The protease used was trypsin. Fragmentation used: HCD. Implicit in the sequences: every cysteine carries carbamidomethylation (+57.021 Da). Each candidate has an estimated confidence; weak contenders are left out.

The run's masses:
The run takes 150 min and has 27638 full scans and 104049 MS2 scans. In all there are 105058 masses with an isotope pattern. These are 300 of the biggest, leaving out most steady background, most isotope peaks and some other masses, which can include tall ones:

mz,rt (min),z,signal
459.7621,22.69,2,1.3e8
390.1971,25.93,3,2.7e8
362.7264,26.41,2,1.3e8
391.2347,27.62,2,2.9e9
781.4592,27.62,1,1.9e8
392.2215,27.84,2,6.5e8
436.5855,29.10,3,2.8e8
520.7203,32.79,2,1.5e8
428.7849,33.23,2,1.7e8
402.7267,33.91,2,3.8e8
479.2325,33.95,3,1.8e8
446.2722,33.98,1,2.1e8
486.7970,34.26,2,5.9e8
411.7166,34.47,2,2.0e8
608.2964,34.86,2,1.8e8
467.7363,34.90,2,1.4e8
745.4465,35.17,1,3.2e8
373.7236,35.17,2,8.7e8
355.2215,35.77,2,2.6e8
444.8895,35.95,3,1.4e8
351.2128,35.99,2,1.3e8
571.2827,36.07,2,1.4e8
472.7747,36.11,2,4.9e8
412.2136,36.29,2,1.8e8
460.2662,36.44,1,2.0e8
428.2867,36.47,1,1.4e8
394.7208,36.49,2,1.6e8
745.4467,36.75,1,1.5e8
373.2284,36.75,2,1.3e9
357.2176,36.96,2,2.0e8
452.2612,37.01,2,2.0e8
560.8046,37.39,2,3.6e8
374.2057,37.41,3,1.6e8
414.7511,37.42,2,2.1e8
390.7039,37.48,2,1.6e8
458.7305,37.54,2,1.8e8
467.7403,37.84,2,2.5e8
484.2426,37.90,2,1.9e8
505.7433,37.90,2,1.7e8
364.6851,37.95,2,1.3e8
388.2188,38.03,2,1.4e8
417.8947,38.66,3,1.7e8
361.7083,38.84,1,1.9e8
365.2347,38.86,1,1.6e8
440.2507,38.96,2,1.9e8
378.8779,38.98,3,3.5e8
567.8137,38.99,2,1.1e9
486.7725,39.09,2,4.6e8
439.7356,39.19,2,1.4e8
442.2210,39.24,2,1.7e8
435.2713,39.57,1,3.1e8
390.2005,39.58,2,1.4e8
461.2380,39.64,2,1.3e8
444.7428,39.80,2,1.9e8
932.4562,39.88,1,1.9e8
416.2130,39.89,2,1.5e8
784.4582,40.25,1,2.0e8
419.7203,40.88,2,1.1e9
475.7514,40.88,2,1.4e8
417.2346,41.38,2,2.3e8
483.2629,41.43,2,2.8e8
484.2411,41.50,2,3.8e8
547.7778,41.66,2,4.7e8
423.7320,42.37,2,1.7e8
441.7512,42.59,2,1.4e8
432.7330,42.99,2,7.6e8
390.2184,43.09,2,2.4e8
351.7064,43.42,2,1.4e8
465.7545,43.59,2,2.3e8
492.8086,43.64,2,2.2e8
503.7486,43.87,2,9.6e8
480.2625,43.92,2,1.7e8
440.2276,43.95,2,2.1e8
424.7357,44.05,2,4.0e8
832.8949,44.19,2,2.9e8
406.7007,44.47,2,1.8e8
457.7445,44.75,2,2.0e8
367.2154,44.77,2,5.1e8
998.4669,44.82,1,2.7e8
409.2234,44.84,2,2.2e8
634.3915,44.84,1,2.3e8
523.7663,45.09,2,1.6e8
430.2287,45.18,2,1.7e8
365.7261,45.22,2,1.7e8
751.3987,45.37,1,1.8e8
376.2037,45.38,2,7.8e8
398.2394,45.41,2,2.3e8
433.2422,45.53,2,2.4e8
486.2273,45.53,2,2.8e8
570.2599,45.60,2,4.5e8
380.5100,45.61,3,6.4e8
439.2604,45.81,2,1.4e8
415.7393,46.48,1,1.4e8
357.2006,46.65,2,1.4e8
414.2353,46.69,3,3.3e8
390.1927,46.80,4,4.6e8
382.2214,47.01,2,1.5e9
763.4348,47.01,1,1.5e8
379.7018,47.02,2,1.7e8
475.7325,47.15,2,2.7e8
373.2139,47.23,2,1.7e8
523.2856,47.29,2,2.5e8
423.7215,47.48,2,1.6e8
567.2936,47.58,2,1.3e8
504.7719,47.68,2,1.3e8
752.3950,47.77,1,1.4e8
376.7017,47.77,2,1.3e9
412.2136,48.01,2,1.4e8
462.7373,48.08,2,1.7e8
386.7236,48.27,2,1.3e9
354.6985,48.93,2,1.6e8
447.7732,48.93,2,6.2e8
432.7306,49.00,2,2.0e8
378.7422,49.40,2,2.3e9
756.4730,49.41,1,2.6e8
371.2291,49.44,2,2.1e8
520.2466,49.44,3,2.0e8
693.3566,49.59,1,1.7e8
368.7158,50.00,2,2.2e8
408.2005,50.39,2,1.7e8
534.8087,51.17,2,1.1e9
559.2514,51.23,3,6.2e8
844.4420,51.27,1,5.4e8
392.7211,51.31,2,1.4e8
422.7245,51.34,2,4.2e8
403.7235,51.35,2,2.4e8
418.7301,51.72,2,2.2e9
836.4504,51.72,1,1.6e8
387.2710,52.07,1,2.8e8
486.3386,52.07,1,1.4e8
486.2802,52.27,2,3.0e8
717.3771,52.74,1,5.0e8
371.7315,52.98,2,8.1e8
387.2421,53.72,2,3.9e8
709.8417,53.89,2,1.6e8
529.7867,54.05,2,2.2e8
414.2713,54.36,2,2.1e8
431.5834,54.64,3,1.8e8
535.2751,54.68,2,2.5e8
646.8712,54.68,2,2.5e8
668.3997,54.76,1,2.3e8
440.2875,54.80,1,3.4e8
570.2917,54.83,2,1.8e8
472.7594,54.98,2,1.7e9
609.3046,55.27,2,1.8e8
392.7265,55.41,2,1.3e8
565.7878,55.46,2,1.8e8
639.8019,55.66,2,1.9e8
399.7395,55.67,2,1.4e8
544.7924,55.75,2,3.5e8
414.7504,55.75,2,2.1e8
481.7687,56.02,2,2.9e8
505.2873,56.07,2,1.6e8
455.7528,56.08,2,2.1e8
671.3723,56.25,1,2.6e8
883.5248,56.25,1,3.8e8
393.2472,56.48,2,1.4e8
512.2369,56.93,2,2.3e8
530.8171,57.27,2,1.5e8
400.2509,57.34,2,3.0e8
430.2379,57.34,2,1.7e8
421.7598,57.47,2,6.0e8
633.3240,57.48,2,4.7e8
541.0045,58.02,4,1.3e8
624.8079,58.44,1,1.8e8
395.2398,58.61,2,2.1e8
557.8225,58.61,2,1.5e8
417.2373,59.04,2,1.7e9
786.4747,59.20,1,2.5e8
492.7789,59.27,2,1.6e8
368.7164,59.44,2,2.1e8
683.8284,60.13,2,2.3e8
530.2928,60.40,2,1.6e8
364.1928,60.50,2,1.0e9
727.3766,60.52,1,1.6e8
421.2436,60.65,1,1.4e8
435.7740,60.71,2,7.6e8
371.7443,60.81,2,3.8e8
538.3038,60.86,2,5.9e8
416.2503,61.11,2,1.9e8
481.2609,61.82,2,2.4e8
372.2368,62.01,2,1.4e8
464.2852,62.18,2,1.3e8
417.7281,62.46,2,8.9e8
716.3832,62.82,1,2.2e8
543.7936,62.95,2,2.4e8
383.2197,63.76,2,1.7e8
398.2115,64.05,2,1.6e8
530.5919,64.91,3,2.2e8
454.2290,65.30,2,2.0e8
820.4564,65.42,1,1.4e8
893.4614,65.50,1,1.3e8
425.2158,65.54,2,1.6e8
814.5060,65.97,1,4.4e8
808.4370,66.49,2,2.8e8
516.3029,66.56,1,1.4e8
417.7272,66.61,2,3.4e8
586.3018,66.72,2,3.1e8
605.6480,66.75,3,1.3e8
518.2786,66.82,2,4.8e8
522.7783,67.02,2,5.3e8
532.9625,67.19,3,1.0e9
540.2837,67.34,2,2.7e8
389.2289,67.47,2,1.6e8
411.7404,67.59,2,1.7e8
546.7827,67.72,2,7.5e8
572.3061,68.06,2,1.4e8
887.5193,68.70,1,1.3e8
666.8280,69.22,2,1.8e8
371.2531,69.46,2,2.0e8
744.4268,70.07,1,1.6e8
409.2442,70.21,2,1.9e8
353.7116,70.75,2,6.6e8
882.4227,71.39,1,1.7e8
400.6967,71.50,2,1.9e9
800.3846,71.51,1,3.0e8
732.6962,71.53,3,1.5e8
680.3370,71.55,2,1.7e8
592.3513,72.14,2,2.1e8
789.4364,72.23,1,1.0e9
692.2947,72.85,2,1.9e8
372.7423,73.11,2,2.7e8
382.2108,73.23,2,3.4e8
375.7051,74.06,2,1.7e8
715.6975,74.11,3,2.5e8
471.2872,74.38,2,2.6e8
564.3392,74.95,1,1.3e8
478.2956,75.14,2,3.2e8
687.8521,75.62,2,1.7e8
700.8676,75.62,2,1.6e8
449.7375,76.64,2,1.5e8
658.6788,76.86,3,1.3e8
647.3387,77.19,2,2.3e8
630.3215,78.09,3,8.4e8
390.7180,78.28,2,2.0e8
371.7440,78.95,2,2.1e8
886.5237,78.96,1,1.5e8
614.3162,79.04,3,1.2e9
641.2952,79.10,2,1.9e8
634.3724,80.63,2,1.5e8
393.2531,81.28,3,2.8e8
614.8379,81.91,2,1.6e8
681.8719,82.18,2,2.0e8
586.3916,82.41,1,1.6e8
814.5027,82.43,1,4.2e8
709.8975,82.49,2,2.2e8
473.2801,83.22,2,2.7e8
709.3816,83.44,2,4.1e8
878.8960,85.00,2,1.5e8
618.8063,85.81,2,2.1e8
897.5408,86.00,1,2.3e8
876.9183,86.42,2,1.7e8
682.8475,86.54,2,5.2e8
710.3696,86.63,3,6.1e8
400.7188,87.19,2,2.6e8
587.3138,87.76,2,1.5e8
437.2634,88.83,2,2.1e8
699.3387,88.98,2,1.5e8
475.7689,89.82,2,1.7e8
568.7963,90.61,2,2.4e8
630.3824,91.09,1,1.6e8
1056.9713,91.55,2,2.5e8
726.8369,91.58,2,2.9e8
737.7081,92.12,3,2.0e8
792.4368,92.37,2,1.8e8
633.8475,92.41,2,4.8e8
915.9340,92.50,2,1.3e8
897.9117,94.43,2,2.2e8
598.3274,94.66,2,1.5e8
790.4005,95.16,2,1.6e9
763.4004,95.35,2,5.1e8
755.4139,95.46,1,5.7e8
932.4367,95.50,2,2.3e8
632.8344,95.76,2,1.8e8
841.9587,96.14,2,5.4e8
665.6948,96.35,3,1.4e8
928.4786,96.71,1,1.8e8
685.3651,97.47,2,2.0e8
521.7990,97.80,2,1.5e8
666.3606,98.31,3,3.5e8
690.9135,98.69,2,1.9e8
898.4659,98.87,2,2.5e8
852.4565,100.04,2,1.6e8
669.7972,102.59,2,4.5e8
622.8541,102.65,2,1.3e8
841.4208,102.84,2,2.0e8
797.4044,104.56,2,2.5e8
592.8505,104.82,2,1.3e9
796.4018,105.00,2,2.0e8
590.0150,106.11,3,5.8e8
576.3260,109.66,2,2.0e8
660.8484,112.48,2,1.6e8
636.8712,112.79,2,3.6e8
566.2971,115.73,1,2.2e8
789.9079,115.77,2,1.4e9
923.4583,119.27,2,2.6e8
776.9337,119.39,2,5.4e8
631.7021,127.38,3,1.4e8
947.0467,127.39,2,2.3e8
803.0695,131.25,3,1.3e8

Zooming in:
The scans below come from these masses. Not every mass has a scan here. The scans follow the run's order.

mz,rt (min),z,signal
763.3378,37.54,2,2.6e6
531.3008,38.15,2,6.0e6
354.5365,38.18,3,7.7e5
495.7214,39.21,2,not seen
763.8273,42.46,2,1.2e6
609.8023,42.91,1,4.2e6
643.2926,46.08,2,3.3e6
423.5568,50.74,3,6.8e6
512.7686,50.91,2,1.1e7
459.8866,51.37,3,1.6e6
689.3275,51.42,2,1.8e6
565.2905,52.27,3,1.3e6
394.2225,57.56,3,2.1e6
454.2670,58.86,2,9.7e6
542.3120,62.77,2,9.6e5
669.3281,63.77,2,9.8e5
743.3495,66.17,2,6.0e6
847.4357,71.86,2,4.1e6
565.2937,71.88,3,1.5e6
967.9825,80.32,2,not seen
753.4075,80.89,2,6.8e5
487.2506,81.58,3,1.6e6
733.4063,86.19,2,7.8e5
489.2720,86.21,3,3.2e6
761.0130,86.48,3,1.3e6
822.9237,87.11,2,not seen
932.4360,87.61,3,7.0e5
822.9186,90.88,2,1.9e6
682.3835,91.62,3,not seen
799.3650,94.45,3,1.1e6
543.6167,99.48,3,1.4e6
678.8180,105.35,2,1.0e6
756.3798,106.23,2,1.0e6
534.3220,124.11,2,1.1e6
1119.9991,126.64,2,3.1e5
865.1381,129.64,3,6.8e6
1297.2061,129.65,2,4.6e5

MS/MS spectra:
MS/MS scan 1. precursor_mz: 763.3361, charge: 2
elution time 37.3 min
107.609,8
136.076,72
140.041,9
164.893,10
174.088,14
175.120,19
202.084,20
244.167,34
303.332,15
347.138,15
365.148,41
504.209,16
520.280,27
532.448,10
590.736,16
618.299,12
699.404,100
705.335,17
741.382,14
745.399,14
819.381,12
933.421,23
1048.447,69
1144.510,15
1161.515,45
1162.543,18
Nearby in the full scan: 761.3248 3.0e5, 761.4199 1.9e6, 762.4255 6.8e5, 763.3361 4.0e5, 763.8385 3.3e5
Explained peaks: 136.08 [imm. Y], 174.09 [a2], 175.12 [y1], 202.08 [b2], 347.14 [b3-18], 365.15 [b3], 618.30 [y6], 705.34 [y7], 819.38 [y8], 933.42 [y9], 1048.45 [y10], 1144.51 [y11-17]
Best hit: NSYLDNNSNGNSAR
Certainty: near certain
Runners-up: none in contention

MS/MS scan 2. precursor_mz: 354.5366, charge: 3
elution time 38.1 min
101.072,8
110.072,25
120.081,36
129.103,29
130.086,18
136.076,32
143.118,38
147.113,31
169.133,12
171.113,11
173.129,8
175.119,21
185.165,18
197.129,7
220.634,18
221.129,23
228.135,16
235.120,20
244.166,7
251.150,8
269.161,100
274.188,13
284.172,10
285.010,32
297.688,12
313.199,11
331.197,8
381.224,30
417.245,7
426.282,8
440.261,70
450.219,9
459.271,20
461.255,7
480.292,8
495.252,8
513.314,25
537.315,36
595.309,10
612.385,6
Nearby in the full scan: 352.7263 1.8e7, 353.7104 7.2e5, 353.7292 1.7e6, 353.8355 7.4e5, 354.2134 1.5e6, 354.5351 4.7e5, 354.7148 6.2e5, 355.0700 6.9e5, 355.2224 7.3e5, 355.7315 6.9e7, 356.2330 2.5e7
Explained peaks: 129.10 [y1-18], 130.09 [y1-17], 147.11 [y1], 297.69 [b6-18^2], 313.20 [b3], 426.28 [b4], 450.22 [y4], 513.31 [b5], 612.39 [b6]
Best hit: RGVLSVTSDK
Certainty: very likely
Runners-up: none in contention

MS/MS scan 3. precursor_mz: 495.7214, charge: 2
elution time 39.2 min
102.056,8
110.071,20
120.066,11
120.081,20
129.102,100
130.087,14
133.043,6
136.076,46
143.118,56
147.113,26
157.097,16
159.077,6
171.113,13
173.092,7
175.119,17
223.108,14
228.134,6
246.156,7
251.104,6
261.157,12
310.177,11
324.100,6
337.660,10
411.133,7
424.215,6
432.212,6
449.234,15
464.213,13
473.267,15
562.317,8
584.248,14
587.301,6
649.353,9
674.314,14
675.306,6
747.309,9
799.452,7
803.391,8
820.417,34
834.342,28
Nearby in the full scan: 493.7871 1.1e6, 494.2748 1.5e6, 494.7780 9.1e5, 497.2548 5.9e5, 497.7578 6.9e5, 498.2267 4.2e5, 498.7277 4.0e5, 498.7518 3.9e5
Explained peaks: 129.10 [a2], 130.09 [y1-17], 133.04 [imm. C(cam)], 136.08 [imm. Y], 147.11 [y1], 157.10 [b2], 223.11 [int SY-28], 251.10 [int SY], 261.16 [y2], 324.10 [int YC], 411.13 [int SYC], 424.22 [y3], 584.25 [y4], 747.31 [y5], 834.34 [y6]
Best hit: GVSYCYNK
Certainty: near certain
Runners-up: none in contention

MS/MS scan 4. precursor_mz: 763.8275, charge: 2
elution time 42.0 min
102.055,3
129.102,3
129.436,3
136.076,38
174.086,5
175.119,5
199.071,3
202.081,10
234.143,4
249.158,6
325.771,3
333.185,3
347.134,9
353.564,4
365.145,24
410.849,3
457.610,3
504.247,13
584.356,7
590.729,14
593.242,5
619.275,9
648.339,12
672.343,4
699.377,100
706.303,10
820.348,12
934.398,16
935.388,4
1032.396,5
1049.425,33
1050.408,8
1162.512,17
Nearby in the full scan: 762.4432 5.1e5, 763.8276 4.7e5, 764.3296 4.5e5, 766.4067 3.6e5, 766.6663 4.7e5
Compared with scan 1, the neutral mass is about 0.98 Da heavier. Shared peaks include scan 1's b2, b3 and y1. Shifted by that mass: that scan's y6 to 619.28, y7 to 706.30, y8 to 820.35, y9 to 934.40, y10 to 1049.43.
Explained peaks: 136.08 [imm. Y], 174.09 [a2], 175.12 [y1], 202.08 [b2], 333.19 [y3], 347.13 [b3-18], 365.15 [b3], 504.25 [y5], 619.28 [y6], 706.30 [y7], 820.35 [y8], 934.40 [y9], 1032.40 [y10-17], 1049.43 [y10], 1162.51 [y11]
Best hit: NSYLDNNSN[Deamidated]GNSAR
Certainty: near certain
Runners-up: none in contention

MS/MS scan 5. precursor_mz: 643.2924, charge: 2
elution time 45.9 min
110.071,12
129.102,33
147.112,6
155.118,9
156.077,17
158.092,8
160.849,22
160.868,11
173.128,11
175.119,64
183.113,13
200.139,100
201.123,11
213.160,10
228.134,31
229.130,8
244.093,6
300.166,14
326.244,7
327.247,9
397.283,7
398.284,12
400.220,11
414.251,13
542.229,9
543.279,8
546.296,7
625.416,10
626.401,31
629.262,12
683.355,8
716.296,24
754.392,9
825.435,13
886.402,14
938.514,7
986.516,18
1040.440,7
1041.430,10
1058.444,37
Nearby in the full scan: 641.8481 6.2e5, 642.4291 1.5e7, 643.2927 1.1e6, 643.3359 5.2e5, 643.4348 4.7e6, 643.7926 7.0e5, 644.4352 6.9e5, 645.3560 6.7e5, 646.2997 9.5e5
Explained peaks: 110.07 [imm. H], 156.08 [y1], 173.13 [int LS-28], 183.11 [int LS-18], 200.14 [a2], 201.12 [int LS], 228.13 [b2], 542.23 [y5], 629.26 [y6], 716.30 [y7], 886.40 [y9], 1040.44 [y11-18], 1041.43 [y11-17], 1058.44 [y11]
Best hit: NIGDGLSSSNNAH
Certainty: near certain
Runners-up: none in contention

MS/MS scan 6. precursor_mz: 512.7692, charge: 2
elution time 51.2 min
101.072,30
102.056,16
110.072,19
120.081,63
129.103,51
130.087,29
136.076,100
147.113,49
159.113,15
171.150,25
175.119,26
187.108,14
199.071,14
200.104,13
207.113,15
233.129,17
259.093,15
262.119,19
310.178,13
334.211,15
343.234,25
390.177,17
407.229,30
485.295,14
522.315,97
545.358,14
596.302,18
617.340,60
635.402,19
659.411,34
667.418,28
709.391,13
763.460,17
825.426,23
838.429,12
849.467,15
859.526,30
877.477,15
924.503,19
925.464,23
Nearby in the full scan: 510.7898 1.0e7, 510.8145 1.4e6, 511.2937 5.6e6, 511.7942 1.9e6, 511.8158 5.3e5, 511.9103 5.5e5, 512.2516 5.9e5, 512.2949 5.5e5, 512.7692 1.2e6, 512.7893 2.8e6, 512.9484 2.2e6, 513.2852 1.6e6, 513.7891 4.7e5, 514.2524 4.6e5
Explained peaks: 101.07 [imm. Q], 102.06 [imm. E], 120.08 [imm. F], 129.10 [y1-18], 130.09 [y1-17], 147.11 [y1], 159.11 [a2], 187.11 [b2], 596.30 [y5], 709.39 [y6], 838.43 [y7], 925.46 [y8]
Best hit: VSEIFQSSK
Certainty: near certain
Runners-up: none in contention

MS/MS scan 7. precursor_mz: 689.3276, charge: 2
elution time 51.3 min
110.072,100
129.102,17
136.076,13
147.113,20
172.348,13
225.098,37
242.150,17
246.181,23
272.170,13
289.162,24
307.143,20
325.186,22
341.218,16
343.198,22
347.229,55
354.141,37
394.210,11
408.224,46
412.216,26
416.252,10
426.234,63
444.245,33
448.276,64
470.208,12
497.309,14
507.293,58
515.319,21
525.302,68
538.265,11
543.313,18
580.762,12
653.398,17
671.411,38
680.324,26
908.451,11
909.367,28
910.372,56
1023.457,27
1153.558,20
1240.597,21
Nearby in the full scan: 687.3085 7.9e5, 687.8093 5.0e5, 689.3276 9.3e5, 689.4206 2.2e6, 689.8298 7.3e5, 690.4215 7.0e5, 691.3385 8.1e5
Explained peaks: 110.07 [imm. H], 129.10 [y1-18], 136.08 [imm. Y], 147.11 [y1], 225.10 [b2], 307.14 [y2], 470.21 [y3], 538.27 [b5], 680.32 [p-18^2], 908.45 [b8], 1153.56 [y9], 1240.60 [y10]
Best hit: HSAELIEQYCK
Certainty: near certain
Runners-up: none in contention

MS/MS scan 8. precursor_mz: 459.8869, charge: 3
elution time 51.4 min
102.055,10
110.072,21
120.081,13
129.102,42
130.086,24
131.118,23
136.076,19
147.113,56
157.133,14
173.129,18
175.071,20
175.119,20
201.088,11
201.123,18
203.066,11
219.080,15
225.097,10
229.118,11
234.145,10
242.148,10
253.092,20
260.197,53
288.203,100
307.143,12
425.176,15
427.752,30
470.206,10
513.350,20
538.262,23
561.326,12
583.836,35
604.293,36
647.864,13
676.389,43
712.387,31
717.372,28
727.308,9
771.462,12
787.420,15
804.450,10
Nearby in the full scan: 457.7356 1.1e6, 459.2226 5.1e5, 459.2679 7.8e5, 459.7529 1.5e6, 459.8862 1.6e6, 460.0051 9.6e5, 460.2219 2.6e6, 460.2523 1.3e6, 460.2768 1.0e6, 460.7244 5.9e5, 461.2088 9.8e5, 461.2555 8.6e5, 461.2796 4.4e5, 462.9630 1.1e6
Same neutral mass as scan 7, at another charge and at about the same time. Recurring here: that scan's b2, b5, y1, y2 and y3.
Explained peaks: 102.06 [imm. E], 110.07 [imm. H], 129.10 [y1-18], 130.09 [y1-17], 136.08 [imm. Y], 147.11 [y1], 225.10 [b2], 307.14 [y2], 425.18 [b4], 470.21 [y3], 538.26 [b5], 727.31 [y5]
Best hit: HSAELIEQYCK
Certainty: near certain
Runners-up: none in contention

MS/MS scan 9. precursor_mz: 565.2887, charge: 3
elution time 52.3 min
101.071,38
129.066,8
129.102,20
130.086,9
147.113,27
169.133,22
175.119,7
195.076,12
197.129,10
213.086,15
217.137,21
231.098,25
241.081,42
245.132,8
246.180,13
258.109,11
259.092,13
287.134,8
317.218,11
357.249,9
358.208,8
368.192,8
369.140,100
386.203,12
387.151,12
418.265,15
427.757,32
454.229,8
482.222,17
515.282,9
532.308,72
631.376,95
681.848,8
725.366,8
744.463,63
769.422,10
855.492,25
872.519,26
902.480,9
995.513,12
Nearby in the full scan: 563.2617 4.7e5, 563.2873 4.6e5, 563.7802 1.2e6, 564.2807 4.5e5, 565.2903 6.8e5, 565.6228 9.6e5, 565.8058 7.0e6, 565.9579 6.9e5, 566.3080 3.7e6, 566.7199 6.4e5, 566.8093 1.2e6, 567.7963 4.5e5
Explained peaks: 129.10 [y1-18], 130.09 [y1-17], 147.11 [y1], 217.14 [a2], 245.13 [b2], 358.21 [y3], 681.85 [y13^2], 725.37 [y14^2], 769.42 [y7], 995.51 [y9]
Best hit: IMSPVGNPEGPEKPNK
Certainty: very likely
Runners-up: none in contention

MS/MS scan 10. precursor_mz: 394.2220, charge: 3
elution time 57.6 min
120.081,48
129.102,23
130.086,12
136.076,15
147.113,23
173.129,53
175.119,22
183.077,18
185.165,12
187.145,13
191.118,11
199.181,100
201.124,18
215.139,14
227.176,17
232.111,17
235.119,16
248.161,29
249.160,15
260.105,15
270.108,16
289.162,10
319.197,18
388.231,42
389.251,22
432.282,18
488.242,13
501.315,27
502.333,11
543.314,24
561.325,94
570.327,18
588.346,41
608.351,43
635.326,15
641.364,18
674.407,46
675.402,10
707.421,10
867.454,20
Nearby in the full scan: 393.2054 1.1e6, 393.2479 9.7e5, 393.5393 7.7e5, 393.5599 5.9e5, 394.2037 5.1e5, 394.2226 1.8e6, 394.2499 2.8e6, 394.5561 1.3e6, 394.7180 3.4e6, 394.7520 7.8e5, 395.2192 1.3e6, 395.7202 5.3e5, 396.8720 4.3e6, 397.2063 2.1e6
Explained peaks: 129.10 [y1-18], 130.09 [y1-17], 147.11 [y1], 187.15 [a2], 215.14 [b2], 608.35 [y5], 707.42 [y6], 867.45 [y7]
Best hit: ITVCVPHVQK
Certainty: very likely
Runners-up: none in contention

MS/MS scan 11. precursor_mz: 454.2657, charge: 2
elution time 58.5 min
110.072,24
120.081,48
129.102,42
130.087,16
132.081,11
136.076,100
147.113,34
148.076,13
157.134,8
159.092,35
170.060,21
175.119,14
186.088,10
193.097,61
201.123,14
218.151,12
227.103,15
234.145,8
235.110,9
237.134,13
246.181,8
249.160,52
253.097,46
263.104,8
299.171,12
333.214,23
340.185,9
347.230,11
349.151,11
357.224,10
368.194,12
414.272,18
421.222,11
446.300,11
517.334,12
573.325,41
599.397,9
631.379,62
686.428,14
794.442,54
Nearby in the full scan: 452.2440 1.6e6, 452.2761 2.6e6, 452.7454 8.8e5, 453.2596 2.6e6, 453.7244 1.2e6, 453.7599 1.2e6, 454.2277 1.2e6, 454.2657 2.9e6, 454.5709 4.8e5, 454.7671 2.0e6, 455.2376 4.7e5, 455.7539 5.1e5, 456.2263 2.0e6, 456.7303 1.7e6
Explained peaks: 129.10 [y1-18], 130.09 [y1-17], 136.08 [imm. Y], 147.11 [y1], 246.18 [y2], 249.16 [a2], 299.17 [int NAL], 333.21 [y3], 349.15 [int YNA], 446.30 [y4], 517.33 [y5], 631.38 [y6], 794.44 [y7]
Best hit: IYNALSVK
Certainty: near certain
Runners-up: none in contention

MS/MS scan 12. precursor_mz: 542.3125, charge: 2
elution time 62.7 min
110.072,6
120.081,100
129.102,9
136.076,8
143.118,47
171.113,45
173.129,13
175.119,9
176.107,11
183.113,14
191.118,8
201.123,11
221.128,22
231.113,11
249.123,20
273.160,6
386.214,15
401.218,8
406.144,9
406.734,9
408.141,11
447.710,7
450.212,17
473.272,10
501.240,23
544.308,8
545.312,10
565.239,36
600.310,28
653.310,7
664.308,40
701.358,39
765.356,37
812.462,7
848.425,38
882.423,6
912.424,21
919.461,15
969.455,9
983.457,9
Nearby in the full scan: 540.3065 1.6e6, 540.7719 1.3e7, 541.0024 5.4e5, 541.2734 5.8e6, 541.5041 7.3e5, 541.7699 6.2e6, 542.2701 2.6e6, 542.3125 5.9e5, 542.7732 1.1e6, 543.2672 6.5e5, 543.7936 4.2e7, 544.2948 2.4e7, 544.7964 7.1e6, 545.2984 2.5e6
Explained peaks: 129.10 [y1-18], 173.13 [a2], 183.11 [b2-18], 201.12 [b2], 406.73 [y7^2], 812.46 [y7]
Best hit: ISAPLLNNNK
Certainty: toss-up
Runners-up: none in contention

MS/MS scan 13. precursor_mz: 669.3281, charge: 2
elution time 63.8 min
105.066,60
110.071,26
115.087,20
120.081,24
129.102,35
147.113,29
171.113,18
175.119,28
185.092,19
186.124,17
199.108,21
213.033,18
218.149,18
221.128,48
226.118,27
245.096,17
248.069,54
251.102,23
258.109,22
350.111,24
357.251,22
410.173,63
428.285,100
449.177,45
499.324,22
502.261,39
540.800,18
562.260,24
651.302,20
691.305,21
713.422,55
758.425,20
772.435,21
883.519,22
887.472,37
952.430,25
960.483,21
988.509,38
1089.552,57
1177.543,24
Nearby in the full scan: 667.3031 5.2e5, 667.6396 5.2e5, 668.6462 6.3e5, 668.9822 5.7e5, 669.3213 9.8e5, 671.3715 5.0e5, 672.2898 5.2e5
Explained peaks: 110.07 [imm. H], 120.08 [imm. F], 175.12 [y1], 221.13 [a2], 758.43 [y6], 960.48 [y8], 1089.55 [y9]
Best hit: TFESDHFVTVR
Certainty: toss-up
Runners-up: M[Oxidation]TTTAQDNSPKK, long shot
The fragments do not clearly separate these candidates.

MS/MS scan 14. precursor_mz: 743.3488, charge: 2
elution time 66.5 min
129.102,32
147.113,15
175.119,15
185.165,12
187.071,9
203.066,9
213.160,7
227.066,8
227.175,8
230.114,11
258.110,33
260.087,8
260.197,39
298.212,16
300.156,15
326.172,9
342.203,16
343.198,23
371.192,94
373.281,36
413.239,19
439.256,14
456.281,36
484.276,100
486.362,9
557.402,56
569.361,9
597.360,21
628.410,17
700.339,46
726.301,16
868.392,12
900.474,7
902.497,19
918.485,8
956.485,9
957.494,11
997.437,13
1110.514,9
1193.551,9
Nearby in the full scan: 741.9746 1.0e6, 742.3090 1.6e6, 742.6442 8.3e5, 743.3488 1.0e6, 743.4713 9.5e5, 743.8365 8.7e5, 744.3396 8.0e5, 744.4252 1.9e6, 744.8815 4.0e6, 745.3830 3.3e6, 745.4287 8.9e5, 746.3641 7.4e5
Explained peaks: 129.10 [y1-18], 147.11 [y1], 343.20 [y3-17], 868.39 [b7], 997.44 [b8]
Best hit: QSKETFM[Oxidation]EENVK
Certainty: toss-up
Runners-up: none in contention

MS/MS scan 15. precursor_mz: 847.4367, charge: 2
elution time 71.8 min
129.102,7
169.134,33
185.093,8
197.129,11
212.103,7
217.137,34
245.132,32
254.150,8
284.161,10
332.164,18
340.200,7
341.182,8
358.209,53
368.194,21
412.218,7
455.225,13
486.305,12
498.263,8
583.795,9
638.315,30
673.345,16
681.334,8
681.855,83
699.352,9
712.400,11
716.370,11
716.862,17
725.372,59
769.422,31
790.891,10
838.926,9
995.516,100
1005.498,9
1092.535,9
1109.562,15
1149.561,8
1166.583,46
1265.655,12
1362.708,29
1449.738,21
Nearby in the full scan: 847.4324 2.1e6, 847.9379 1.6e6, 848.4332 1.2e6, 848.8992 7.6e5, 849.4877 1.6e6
Same neutral mass as scan 9, at another charge, but 20 min later. Shared peaks include scan 9's b2, y3, y7, y9, y13^2 and y14^2.
Explained peaks: 129.10 [y1-18], 169.13 [int PV-28], 185.09 [int SP], 197.13 [int PV], 212.10 [int NP], 217.14 [a2], 245.13 [b2], 254.15 [int PVG], 284.16 [int SPV], 332.16 [b3], 340.20 [y3-18], 341.18 [y3-17], 358.21 [y3], 368.19 [int PVGN], 412.22 [int GPEK], 486.31 [y4], 498.26 [y9^2], 583.80 [y11^2], 638.32 [int PEGPEK], 673.35 [y13-17^2], 681.33 [b7-18], 681.86 [y13^2], 699.35 [b7], 712.40 [y6], 716.37 [y14-18^2], 716.86 [y14-17^2], 725.37 [y14^2], 769.42 [y7], 790.89 [y15^2], 838.93 [p-17^2], 995.52 [y9], 1092.54 [y10-17], 1109.56 [y10], 1149.56 [y11-17], 1166.58 [y11], 1265.66 [y12], 1362.71 [y13], 1449.74 [y14]
Best hit: IMSPVGNPEGPEKPNK
Certainty: near certain
Runners-up: none in contention

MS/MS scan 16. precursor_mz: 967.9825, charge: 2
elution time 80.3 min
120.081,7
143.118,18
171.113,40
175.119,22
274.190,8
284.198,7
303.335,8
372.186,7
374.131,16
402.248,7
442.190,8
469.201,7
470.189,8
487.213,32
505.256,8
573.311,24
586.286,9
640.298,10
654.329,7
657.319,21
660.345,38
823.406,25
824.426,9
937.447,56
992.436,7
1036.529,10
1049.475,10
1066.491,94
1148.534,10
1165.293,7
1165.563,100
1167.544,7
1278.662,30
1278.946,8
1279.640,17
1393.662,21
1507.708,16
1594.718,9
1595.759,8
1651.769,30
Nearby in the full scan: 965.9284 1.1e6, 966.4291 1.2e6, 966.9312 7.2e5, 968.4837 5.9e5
Explained peaks: 143.12 [a2], 171.11 [b2], 175.12 [y1], 274.19 [y2], 284.20 [b3], 372.19 [int IGSN], 374.13 [int GSND], 402.25 [y3], 573.31 [y5], 640.30 [b7-17], 657.32 [b7], 660.35 [y6], 823.41 [y7], 937.45 [y8], 1049.48 [y9-17], 1066.49 [y9], 1148.53 [y10-17], 1165.56 [y10], 1278.66 [y11], 1393.66 [y12], 1507.71 [y13], 1651.77 [y15]
Best hit: AVIGSNDIVENYSGNQVR
Certainty: near certain
Runners-up: none in contention

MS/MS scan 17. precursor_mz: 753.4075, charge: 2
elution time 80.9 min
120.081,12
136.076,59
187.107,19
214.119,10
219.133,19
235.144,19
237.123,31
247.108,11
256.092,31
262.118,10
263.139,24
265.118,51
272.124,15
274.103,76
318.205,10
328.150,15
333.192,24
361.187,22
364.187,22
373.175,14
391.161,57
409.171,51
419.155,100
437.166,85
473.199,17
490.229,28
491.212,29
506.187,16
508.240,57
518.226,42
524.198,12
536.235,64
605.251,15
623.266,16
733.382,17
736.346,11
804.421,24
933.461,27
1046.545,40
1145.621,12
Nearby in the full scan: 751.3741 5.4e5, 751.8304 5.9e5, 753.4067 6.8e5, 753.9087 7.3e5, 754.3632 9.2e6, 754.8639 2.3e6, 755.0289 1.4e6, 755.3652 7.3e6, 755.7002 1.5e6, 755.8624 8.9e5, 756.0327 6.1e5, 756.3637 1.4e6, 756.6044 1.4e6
Explained peaks: 120.08 [imm. F], 214.12 [b3], 333.19 [a4], 361.19 [b4], 733.38 [y7], 804.42 [y8], 933.46 [y9], 1046.55 [y10], 1145.62 [y11]
Best hit: VGGFVLEASGQSNLK
Certainty: very likely
Runners-up: none in contention

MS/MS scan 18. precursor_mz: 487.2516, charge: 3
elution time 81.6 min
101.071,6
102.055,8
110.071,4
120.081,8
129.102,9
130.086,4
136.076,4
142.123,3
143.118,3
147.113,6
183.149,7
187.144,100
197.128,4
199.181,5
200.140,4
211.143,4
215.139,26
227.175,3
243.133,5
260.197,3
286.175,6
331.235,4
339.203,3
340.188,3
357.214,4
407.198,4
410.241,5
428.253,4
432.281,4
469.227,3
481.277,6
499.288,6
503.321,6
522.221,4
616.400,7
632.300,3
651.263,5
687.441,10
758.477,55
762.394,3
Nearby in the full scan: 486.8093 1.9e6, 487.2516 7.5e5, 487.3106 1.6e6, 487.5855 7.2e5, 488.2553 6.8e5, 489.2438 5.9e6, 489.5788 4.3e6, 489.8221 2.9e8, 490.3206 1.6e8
Explained peaks: 102.06 [imm. E], 129.10 [y1-18], 130.09 [y1-17], 147.11 [y1], 211.14 [b2-17], 340.19 [b6-17^2], 407.20 [y3], 522.22 [y4], 651.26 [y5]
Best hit: KVPLEELEDMEK
Certainty: very likely
Runners-up: none in contention

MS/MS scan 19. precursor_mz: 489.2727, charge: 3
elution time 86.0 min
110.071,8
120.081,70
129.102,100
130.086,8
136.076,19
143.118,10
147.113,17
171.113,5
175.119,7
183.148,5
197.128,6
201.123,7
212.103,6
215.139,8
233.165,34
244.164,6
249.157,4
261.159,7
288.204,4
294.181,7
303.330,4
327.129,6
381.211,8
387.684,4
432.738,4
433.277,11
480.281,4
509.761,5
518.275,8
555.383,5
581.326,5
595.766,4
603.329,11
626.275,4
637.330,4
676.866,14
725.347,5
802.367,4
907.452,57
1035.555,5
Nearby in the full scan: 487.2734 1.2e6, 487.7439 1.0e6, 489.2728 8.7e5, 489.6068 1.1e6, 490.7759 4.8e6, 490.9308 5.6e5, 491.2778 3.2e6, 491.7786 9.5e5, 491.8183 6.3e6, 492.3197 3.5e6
Explained peaks: 120.08 [imm. F], 129.10 [y1-18], 130.09 [y1-17], 143.12 [int GL-28], 147.11 [y1], 171.11 [int GL], 201.12 [int TV], 212.10 [int PN], 233.17 [a2], 261.16 [b2], 294.18 [y2], 327.13 [int PND], 381.21 [y3], 480.28 [y4], 509.76 [y9-17^2], 518.28 [y9^2], 581.33 [y5], 603.33 [y11^2], 676.87 [y12^2], 907.45 [y8], 1035.56 [y9]
Best hit: LFGLKPNDTVSFK
Certainty: near certain
Runners-up: none in contention

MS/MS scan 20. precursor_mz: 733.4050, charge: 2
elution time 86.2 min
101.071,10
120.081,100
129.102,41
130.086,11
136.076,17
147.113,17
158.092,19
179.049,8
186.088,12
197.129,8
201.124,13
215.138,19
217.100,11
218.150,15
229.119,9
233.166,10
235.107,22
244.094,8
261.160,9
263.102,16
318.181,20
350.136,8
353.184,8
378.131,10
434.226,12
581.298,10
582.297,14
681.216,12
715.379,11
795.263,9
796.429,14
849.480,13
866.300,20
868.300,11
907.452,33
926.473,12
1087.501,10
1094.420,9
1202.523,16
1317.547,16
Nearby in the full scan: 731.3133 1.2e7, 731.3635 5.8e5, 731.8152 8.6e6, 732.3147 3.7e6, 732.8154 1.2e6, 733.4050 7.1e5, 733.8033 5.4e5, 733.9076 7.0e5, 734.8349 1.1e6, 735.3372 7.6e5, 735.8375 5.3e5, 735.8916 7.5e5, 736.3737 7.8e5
Same neutral mass as scan 19, at another charge and at about the same time. The peaks in common include scan 19's b2, y1 and y8.
Explained peaks: 120.08 [imm. F], 129.10 [y1-18], 130.09 [y1-17], 147.11 [y1], 233.17 [a2], 261.16 [b2], 318.18 [b3], 907.45 [y8]
Best hit: LFGLKPNDTVSFK
Certainty: likely
Runners-up: none in contention

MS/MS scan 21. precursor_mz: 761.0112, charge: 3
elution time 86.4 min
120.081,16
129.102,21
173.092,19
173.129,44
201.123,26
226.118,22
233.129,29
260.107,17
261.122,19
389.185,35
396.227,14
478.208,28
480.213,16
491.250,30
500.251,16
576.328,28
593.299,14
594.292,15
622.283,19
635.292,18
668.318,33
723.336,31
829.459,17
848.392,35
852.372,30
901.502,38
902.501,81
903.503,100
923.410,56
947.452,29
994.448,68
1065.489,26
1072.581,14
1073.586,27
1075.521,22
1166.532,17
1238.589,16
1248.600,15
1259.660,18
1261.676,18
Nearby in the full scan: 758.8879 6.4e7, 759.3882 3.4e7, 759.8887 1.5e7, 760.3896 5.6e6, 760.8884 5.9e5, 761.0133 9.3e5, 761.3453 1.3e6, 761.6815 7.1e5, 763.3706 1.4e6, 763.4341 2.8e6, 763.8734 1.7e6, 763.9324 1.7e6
Explained peaks: 129.10 [y1-18], 173.13 [a2], 201.12 [b2], 491.25 [y4], 500.25 [b5], 622.28 [y5], 723.34 [y6], 852.37 [y7], 923.41 [y8], 994.45 [y9], 1065.49 [y10], 1166.53 [y11]
Best hit: SINNAEADSAAATAAAETMTQDK
Certainty: very likely
Runners-up: none in contention

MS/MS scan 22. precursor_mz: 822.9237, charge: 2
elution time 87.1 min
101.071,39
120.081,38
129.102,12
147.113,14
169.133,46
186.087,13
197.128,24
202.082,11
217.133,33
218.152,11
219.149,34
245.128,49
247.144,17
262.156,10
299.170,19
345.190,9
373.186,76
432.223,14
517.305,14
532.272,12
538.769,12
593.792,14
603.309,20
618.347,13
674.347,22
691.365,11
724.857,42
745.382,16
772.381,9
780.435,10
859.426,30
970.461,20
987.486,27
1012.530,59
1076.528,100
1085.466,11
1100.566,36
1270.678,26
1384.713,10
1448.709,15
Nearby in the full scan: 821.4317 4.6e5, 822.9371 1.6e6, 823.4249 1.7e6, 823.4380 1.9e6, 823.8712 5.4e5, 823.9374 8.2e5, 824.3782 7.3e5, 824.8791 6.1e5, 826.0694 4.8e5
Explained peaks: 101.07 [imm. Q], 120.08 [imm. F], 129.10 [y1-18], 147.11 [y1], 169.13 [a2], 197.13 [b2], 373.19 [int PFQ], 538.77 [y9^2], 593.79 [y10-18^2], 618.35 [y5], 724.86 [y12^2], 1012.53 [y9-64], 1076.53 [y9], 1384.71 [y12-64], 1448.71 [y12]
Best hit: PVPFQPM[Oxidation]DVTLQEK
Certainty: likely
Runners-up: none in contention

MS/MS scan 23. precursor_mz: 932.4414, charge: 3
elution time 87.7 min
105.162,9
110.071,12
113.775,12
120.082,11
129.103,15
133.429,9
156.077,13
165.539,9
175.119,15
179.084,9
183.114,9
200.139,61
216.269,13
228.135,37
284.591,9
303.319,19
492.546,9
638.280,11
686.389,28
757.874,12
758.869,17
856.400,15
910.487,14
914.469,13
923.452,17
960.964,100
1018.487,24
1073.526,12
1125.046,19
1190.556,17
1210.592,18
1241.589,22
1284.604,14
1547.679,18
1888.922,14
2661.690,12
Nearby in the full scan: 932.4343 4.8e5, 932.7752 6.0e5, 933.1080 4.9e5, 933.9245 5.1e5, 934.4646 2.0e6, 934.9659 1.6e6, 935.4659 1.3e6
Explained peaks: 110.07 [imm. H], 175.12 [y1], 200.14 [a2], 228.14 [b2], 686.39 [y6], 910.49 [y8], 960.96 [y16^2], 1018.49 [y17^2], 1073.53 [y9], 1125.05 [y19^2], 1190.56 [y20^2], 1210.59 [y10], 1284.60 [y22^2]
Best hit: NLSTMNVDPLYSSYHYSHPTLAER
Certainty: very likely
Runners-up: none in contention

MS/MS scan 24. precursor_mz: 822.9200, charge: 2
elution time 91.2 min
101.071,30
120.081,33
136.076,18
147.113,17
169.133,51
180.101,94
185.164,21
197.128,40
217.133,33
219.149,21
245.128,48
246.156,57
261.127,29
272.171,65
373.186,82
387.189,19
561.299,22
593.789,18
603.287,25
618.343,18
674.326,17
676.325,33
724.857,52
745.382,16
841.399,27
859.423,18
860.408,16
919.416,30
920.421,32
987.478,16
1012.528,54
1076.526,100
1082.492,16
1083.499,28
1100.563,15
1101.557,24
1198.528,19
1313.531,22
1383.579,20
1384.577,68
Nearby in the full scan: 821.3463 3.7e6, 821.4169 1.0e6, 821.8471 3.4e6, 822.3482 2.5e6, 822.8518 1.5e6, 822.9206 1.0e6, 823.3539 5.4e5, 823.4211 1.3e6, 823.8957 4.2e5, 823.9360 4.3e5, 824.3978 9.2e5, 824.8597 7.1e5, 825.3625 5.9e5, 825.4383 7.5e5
Explained peaks: 101.07 [imm. Q], 120.08 [imm. F], 147.11 [y1], 169.13 [a2], 197.13 [b2], 373.19 [int PFQ], 387.19 [y3-17], 593.79 [y10-18^2], 618.34 [y5], 676.33 [y11^2], 724.86 [y12^2], 1012.53 [y9-64], 1076.53 [y9]
Best hit: PVPFQPM[Oxidation]DVTLQEK
Certainty: likely
Runners-up: none in contention

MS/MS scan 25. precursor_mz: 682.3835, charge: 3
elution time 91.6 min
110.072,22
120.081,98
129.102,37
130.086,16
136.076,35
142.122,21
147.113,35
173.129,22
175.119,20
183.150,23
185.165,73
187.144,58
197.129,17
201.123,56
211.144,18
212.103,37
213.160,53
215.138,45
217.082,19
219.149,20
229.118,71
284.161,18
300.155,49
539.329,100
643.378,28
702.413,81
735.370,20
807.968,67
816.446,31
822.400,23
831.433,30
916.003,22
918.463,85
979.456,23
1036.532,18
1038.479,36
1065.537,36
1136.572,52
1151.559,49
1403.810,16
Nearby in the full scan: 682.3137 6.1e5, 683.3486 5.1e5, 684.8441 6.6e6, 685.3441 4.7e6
Explained peaks: 129.10 [y1-18], 130.09 [y1-17], 147.11 [y1], 187.14 [a2], 197.13 [b2-18], 215.14 [b2], 284.16 [b3-18], 702.41 [y12^2], 807.97 [y14^2], 916.00 [y16^2]
Best hit: LTSEPNPDLIRPPNILQK
Certainty: toss-up
Runners-up: none in contention

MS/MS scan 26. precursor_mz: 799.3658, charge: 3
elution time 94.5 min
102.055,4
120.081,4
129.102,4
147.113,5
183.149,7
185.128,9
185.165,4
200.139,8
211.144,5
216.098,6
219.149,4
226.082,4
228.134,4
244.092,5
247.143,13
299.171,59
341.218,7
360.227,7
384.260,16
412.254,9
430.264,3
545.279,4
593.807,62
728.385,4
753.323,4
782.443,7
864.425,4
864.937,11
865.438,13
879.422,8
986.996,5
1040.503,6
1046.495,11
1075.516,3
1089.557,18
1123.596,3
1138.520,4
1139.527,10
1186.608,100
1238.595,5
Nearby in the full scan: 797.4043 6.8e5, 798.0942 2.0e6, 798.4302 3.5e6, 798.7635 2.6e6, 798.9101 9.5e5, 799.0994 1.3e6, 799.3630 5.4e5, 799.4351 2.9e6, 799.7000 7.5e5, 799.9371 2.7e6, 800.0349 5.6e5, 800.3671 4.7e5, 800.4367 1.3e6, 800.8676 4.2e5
Explained peaks: 102.06 [imm. E], 129.10 [y1-18], 147.11 [y1], 216.10 [a2], 226.08 [b2-18], 244.09 [b2], 1123.60 [y9]
Best hit: NENEDENLDAENIEQHLLEK
Certainty: toss-up
Runners-up: none in contention
Looks chimeric with: IANLPPIGAEQFAEK, 2+, precursor 799.44. Ions: 185.13 [b2], 299.17 [b3], 412.25 [b4], 879.42 [y8], 1089.56 [y10], 1186.61 [y11]

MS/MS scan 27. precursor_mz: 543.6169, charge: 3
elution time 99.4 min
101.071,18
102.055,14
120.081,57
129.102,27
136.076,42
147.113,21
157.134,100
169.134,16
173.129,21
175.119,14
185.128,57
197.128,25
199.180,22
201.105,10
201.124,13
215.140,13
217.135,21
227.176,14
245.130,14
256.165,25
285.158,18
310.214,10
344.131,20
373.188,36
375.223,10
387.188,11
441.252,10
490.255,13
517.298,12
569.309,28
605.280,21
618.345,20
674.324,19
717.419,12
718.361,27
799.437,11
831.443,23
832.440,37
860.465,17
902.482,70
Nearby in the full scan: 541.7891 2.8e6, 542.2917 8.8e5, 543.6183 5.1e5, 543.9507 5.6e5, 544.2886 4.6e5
Explained peaks: 101.07 [imm. Q], 102.06 [imm. E], 120.08 [imm. F], 129.10 [y1-18], 147.11 [y1], 169.13 [a2], 197.13 [b2], 373.19 [int PFQ], 387.19 [y3-17], 441.25 [b4], 517.30 [y4], 569.31 [b5], 618.35 [y5], 717.42 [y6], 832.44 [y7]
Best hit: PVPFQPMDVTLQEK
Certainty: near certain
Runners-up: none in contention

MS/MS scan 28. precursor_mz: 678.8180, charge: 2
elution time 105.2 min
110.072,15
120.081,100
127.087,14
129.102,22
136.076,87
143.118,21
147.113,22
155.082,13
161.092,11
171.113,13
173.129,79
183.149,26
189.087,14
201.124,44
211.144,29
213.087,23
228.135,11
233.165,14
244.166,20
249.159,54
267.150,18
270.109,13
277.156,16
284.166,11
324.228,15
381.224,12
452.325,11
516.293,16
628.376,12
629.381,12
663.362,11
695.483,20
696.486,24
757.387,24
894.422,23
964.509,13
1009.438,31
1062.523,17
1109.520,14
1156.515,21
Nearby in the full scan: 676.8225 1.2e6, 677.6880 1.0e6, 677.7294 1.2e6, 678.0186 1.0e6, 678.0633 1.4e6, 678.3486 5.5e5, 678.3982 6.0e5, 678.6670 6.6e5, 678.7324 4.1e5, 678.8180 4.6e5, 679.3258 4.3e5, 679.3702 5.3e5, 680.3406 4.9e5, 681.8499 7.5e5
Explained peaks: 120.08 [imm. F], 129.10 [y1-18], 147.11 [y1], 173.13 [a2], 201.12 [b2], 894.42 [y7], 1156.52 [y9]
Best hit: SLFDFQDEDLK
Certainty: very likely
Runners-up: none in contention

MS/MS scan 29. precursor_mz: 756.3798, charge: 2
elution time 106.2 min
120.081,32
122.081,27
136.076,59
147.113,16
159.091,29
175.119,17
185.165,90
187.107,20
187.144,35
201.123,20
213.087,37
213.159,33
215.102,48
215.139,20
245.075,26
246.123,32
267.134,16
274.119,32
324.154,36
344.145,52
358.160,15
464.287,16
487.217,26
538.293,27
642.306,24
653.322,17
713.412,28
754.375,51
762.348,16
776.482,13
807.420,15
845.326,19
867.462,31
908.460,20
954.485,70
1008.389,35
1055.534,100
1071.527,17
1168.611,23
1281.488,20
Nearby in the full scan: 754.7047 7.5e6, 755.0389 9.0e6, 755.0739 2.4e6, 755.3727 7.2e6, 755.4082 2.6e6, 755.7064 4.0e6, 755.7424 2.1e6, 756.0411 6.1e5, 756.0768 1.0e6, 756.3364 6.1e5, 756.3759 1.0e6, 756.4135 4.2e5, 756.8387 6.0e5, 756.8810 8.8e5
Explained peaks: 136.08 [imm. Y], 175.12 [y1], 187.11 [a2], 187.14 [int LT-28], 201.12 [int SL], 215.10 [b2], 215.14 [int LT], 245.08 [int DE], 344.15 [b3], 358.16 [int DEL], 538.29 [y4], 653.32 [y5], 754.38 [y6], 867.46 [y7], 954.49 [y8], 1055.53 [y9], 1168.61 [y10]
Best hit: VDELTSLTDYVTR
Certainty: near certain
Runners-up: none in contention

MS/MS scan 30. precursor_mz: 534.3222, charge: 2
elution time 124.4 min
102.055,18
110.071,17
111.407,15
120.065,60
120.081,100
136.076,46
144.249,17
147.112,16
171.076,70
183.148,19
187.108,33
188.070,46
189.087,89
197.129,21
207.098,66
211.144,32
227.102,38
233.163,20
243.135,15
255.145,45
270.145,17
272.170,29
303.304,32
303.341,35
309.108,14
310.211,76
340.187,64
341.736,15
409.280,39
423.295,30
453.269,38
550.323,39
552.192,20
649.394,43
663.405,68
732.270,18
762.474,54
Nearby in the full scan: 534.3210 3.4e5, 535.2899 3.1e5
Explained peaks: 102.06 [y1-18], 120.07 [y1], 183.15 [a2], 189.09 [y2-18], 207.10 [y2], 211.14 [b2], 310.21 [int PLV], 340.19 [b3], 409.28 [int PLVV], 423.30 [int IPLV], 453.27 [b4], 550.32 [b5], 649.39 [int PEIPLV], 663.41 [b6], 762.47 [b7]
Best hit: IPEIPLVVST
Certainty: near certain
Runners-up: none in contention

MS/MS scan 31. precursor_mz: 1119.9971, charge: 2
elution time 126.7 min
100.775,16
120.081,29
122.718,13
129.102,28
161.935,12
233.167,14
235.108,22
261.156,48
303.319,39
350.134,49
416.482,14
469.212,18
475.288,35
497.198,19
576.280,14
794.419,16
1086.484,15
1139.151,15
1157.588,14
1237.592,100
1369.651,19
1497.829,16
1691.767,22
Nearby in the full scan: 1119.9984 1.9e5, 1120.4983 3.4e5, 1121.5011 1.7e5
Explained peaks: 120.08 [imm. F], 129.10 [y1-18], 235.11 [b2], 261.16 [y2], 350.13 [b3], 475.29 [y4], 1237.59 [y10]
Best hit: SFDFLM[Oxidation]NMPNCDYLTLNK
Certainty: toss-up
Runners-up: SFDFLMNM[Oxidation]PNCDYLTLNK, toss-up
The doubt is over which residue is modified.

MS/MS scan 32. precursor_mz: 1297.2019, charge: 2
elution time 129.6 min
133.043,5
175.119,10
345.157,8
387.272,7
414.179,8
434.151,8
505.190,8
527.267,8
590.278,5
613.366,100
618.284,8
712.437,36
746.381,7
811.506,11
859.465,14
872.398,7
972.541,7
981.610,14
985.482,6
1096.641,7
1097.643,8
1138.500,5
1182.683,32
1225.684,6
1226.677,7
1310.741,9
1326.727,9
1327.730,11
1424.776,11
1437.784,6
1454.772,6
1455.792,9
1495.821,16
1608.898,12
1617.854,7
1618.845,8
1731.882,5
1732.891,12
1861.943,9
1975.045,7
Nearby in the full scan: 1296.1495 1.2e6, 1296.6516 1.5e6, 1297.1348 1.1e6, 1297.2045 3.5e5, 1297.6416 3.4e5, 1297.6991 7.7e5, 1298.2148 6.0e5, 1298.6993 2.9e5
Explained peaks: 175.12 [y1], 746.38 [y6], 859.47 [y7], 872.40 [b8], 972.54 [y8], 985.48 [b9], 1182.68 [y10], 1310.74 [y11], 1424.78 [y12], 1495.82 [y13], 1608.90 [y14]
Best hit: IGTINEEDILANQPLLLQSIQDR
Certainty: very likely
Runners-up: none in contention

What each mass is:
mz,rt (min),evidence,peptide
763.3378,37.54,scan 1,NSYLDNNSNGNSAR
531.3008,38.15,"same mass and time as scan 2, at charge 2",RGVLSVTSDK
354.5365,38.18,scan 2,RGVLSVTSDK
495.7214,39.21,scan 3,GVSYCYNK
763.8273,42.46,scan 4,NSYLDNNSN[Deamidated]GNSAR
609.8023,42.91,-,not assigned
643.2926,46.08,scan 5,NIGDGLSSSNNAH
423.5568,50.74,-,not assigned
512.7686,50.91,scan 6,VSEIFQSSK
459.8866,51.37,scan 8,HSAELIEQYCK
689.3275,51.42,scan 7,HSAELIEQYCK
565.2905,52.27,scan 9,IMSPVGNPEGPEKPNK
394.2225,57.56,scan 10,ITVCVPHVQK
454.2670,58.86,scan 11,IYNALSVK
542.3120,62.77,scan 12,ISAPLLNNNK (uncertain)
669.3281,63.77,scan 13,TFESDHFVTVR (uncertain)
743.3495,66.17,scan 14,QSKETFM[Oxidation]EENVK (uncertain)
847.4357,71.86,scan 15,IMSPVGNPEGPEKPNK
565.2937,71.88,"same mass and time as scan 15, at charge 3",IMSPVGNPEGPEKPNK
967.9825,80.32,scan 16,AVIGSNDIVENYSGNQVR
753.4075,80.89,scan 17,VGGFVLEASGQSNLK
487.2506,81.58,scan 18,KVPLEELEDMEK
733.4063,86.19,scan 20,LFGLKPNDTVSFK (uncertain)
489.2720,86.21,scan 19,LFGLKPNDTVSFK
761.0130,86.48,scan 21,SINNAEADSAAATAAAETMTQDK
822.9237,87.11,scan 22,PVPFQPM[Oxidation]DVTLQEK (uncertain)
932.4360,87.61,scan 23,NLSTMNVDPLYSSYHYSHPTLAER
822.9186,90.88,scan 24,PVPFQPM[Oxidation]DVTLQEK (uncertain)
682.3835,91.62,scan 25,LTSEPNPDLIRPPNILQK (uncertain)
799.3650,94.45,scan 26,NENEDENLDAENIEQHLLEK (uncertain)
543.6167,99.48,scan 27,PVPFQPMDVTLQEK
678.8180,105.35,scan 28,SLFDFQDEDLK
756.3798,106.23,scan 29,VDELTSLTDYVTR
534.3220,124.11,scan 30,IPEIPLVVST
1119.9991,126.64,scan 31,SFDFLM[Oxidation]NMPNCDYLTLNK (site uncertain)
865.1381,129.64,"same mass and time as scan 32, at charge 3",IGTINEEDILANQPLLLQSIQDR
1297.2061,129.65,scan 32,IGTINEEDILANQPLLLQSIQDR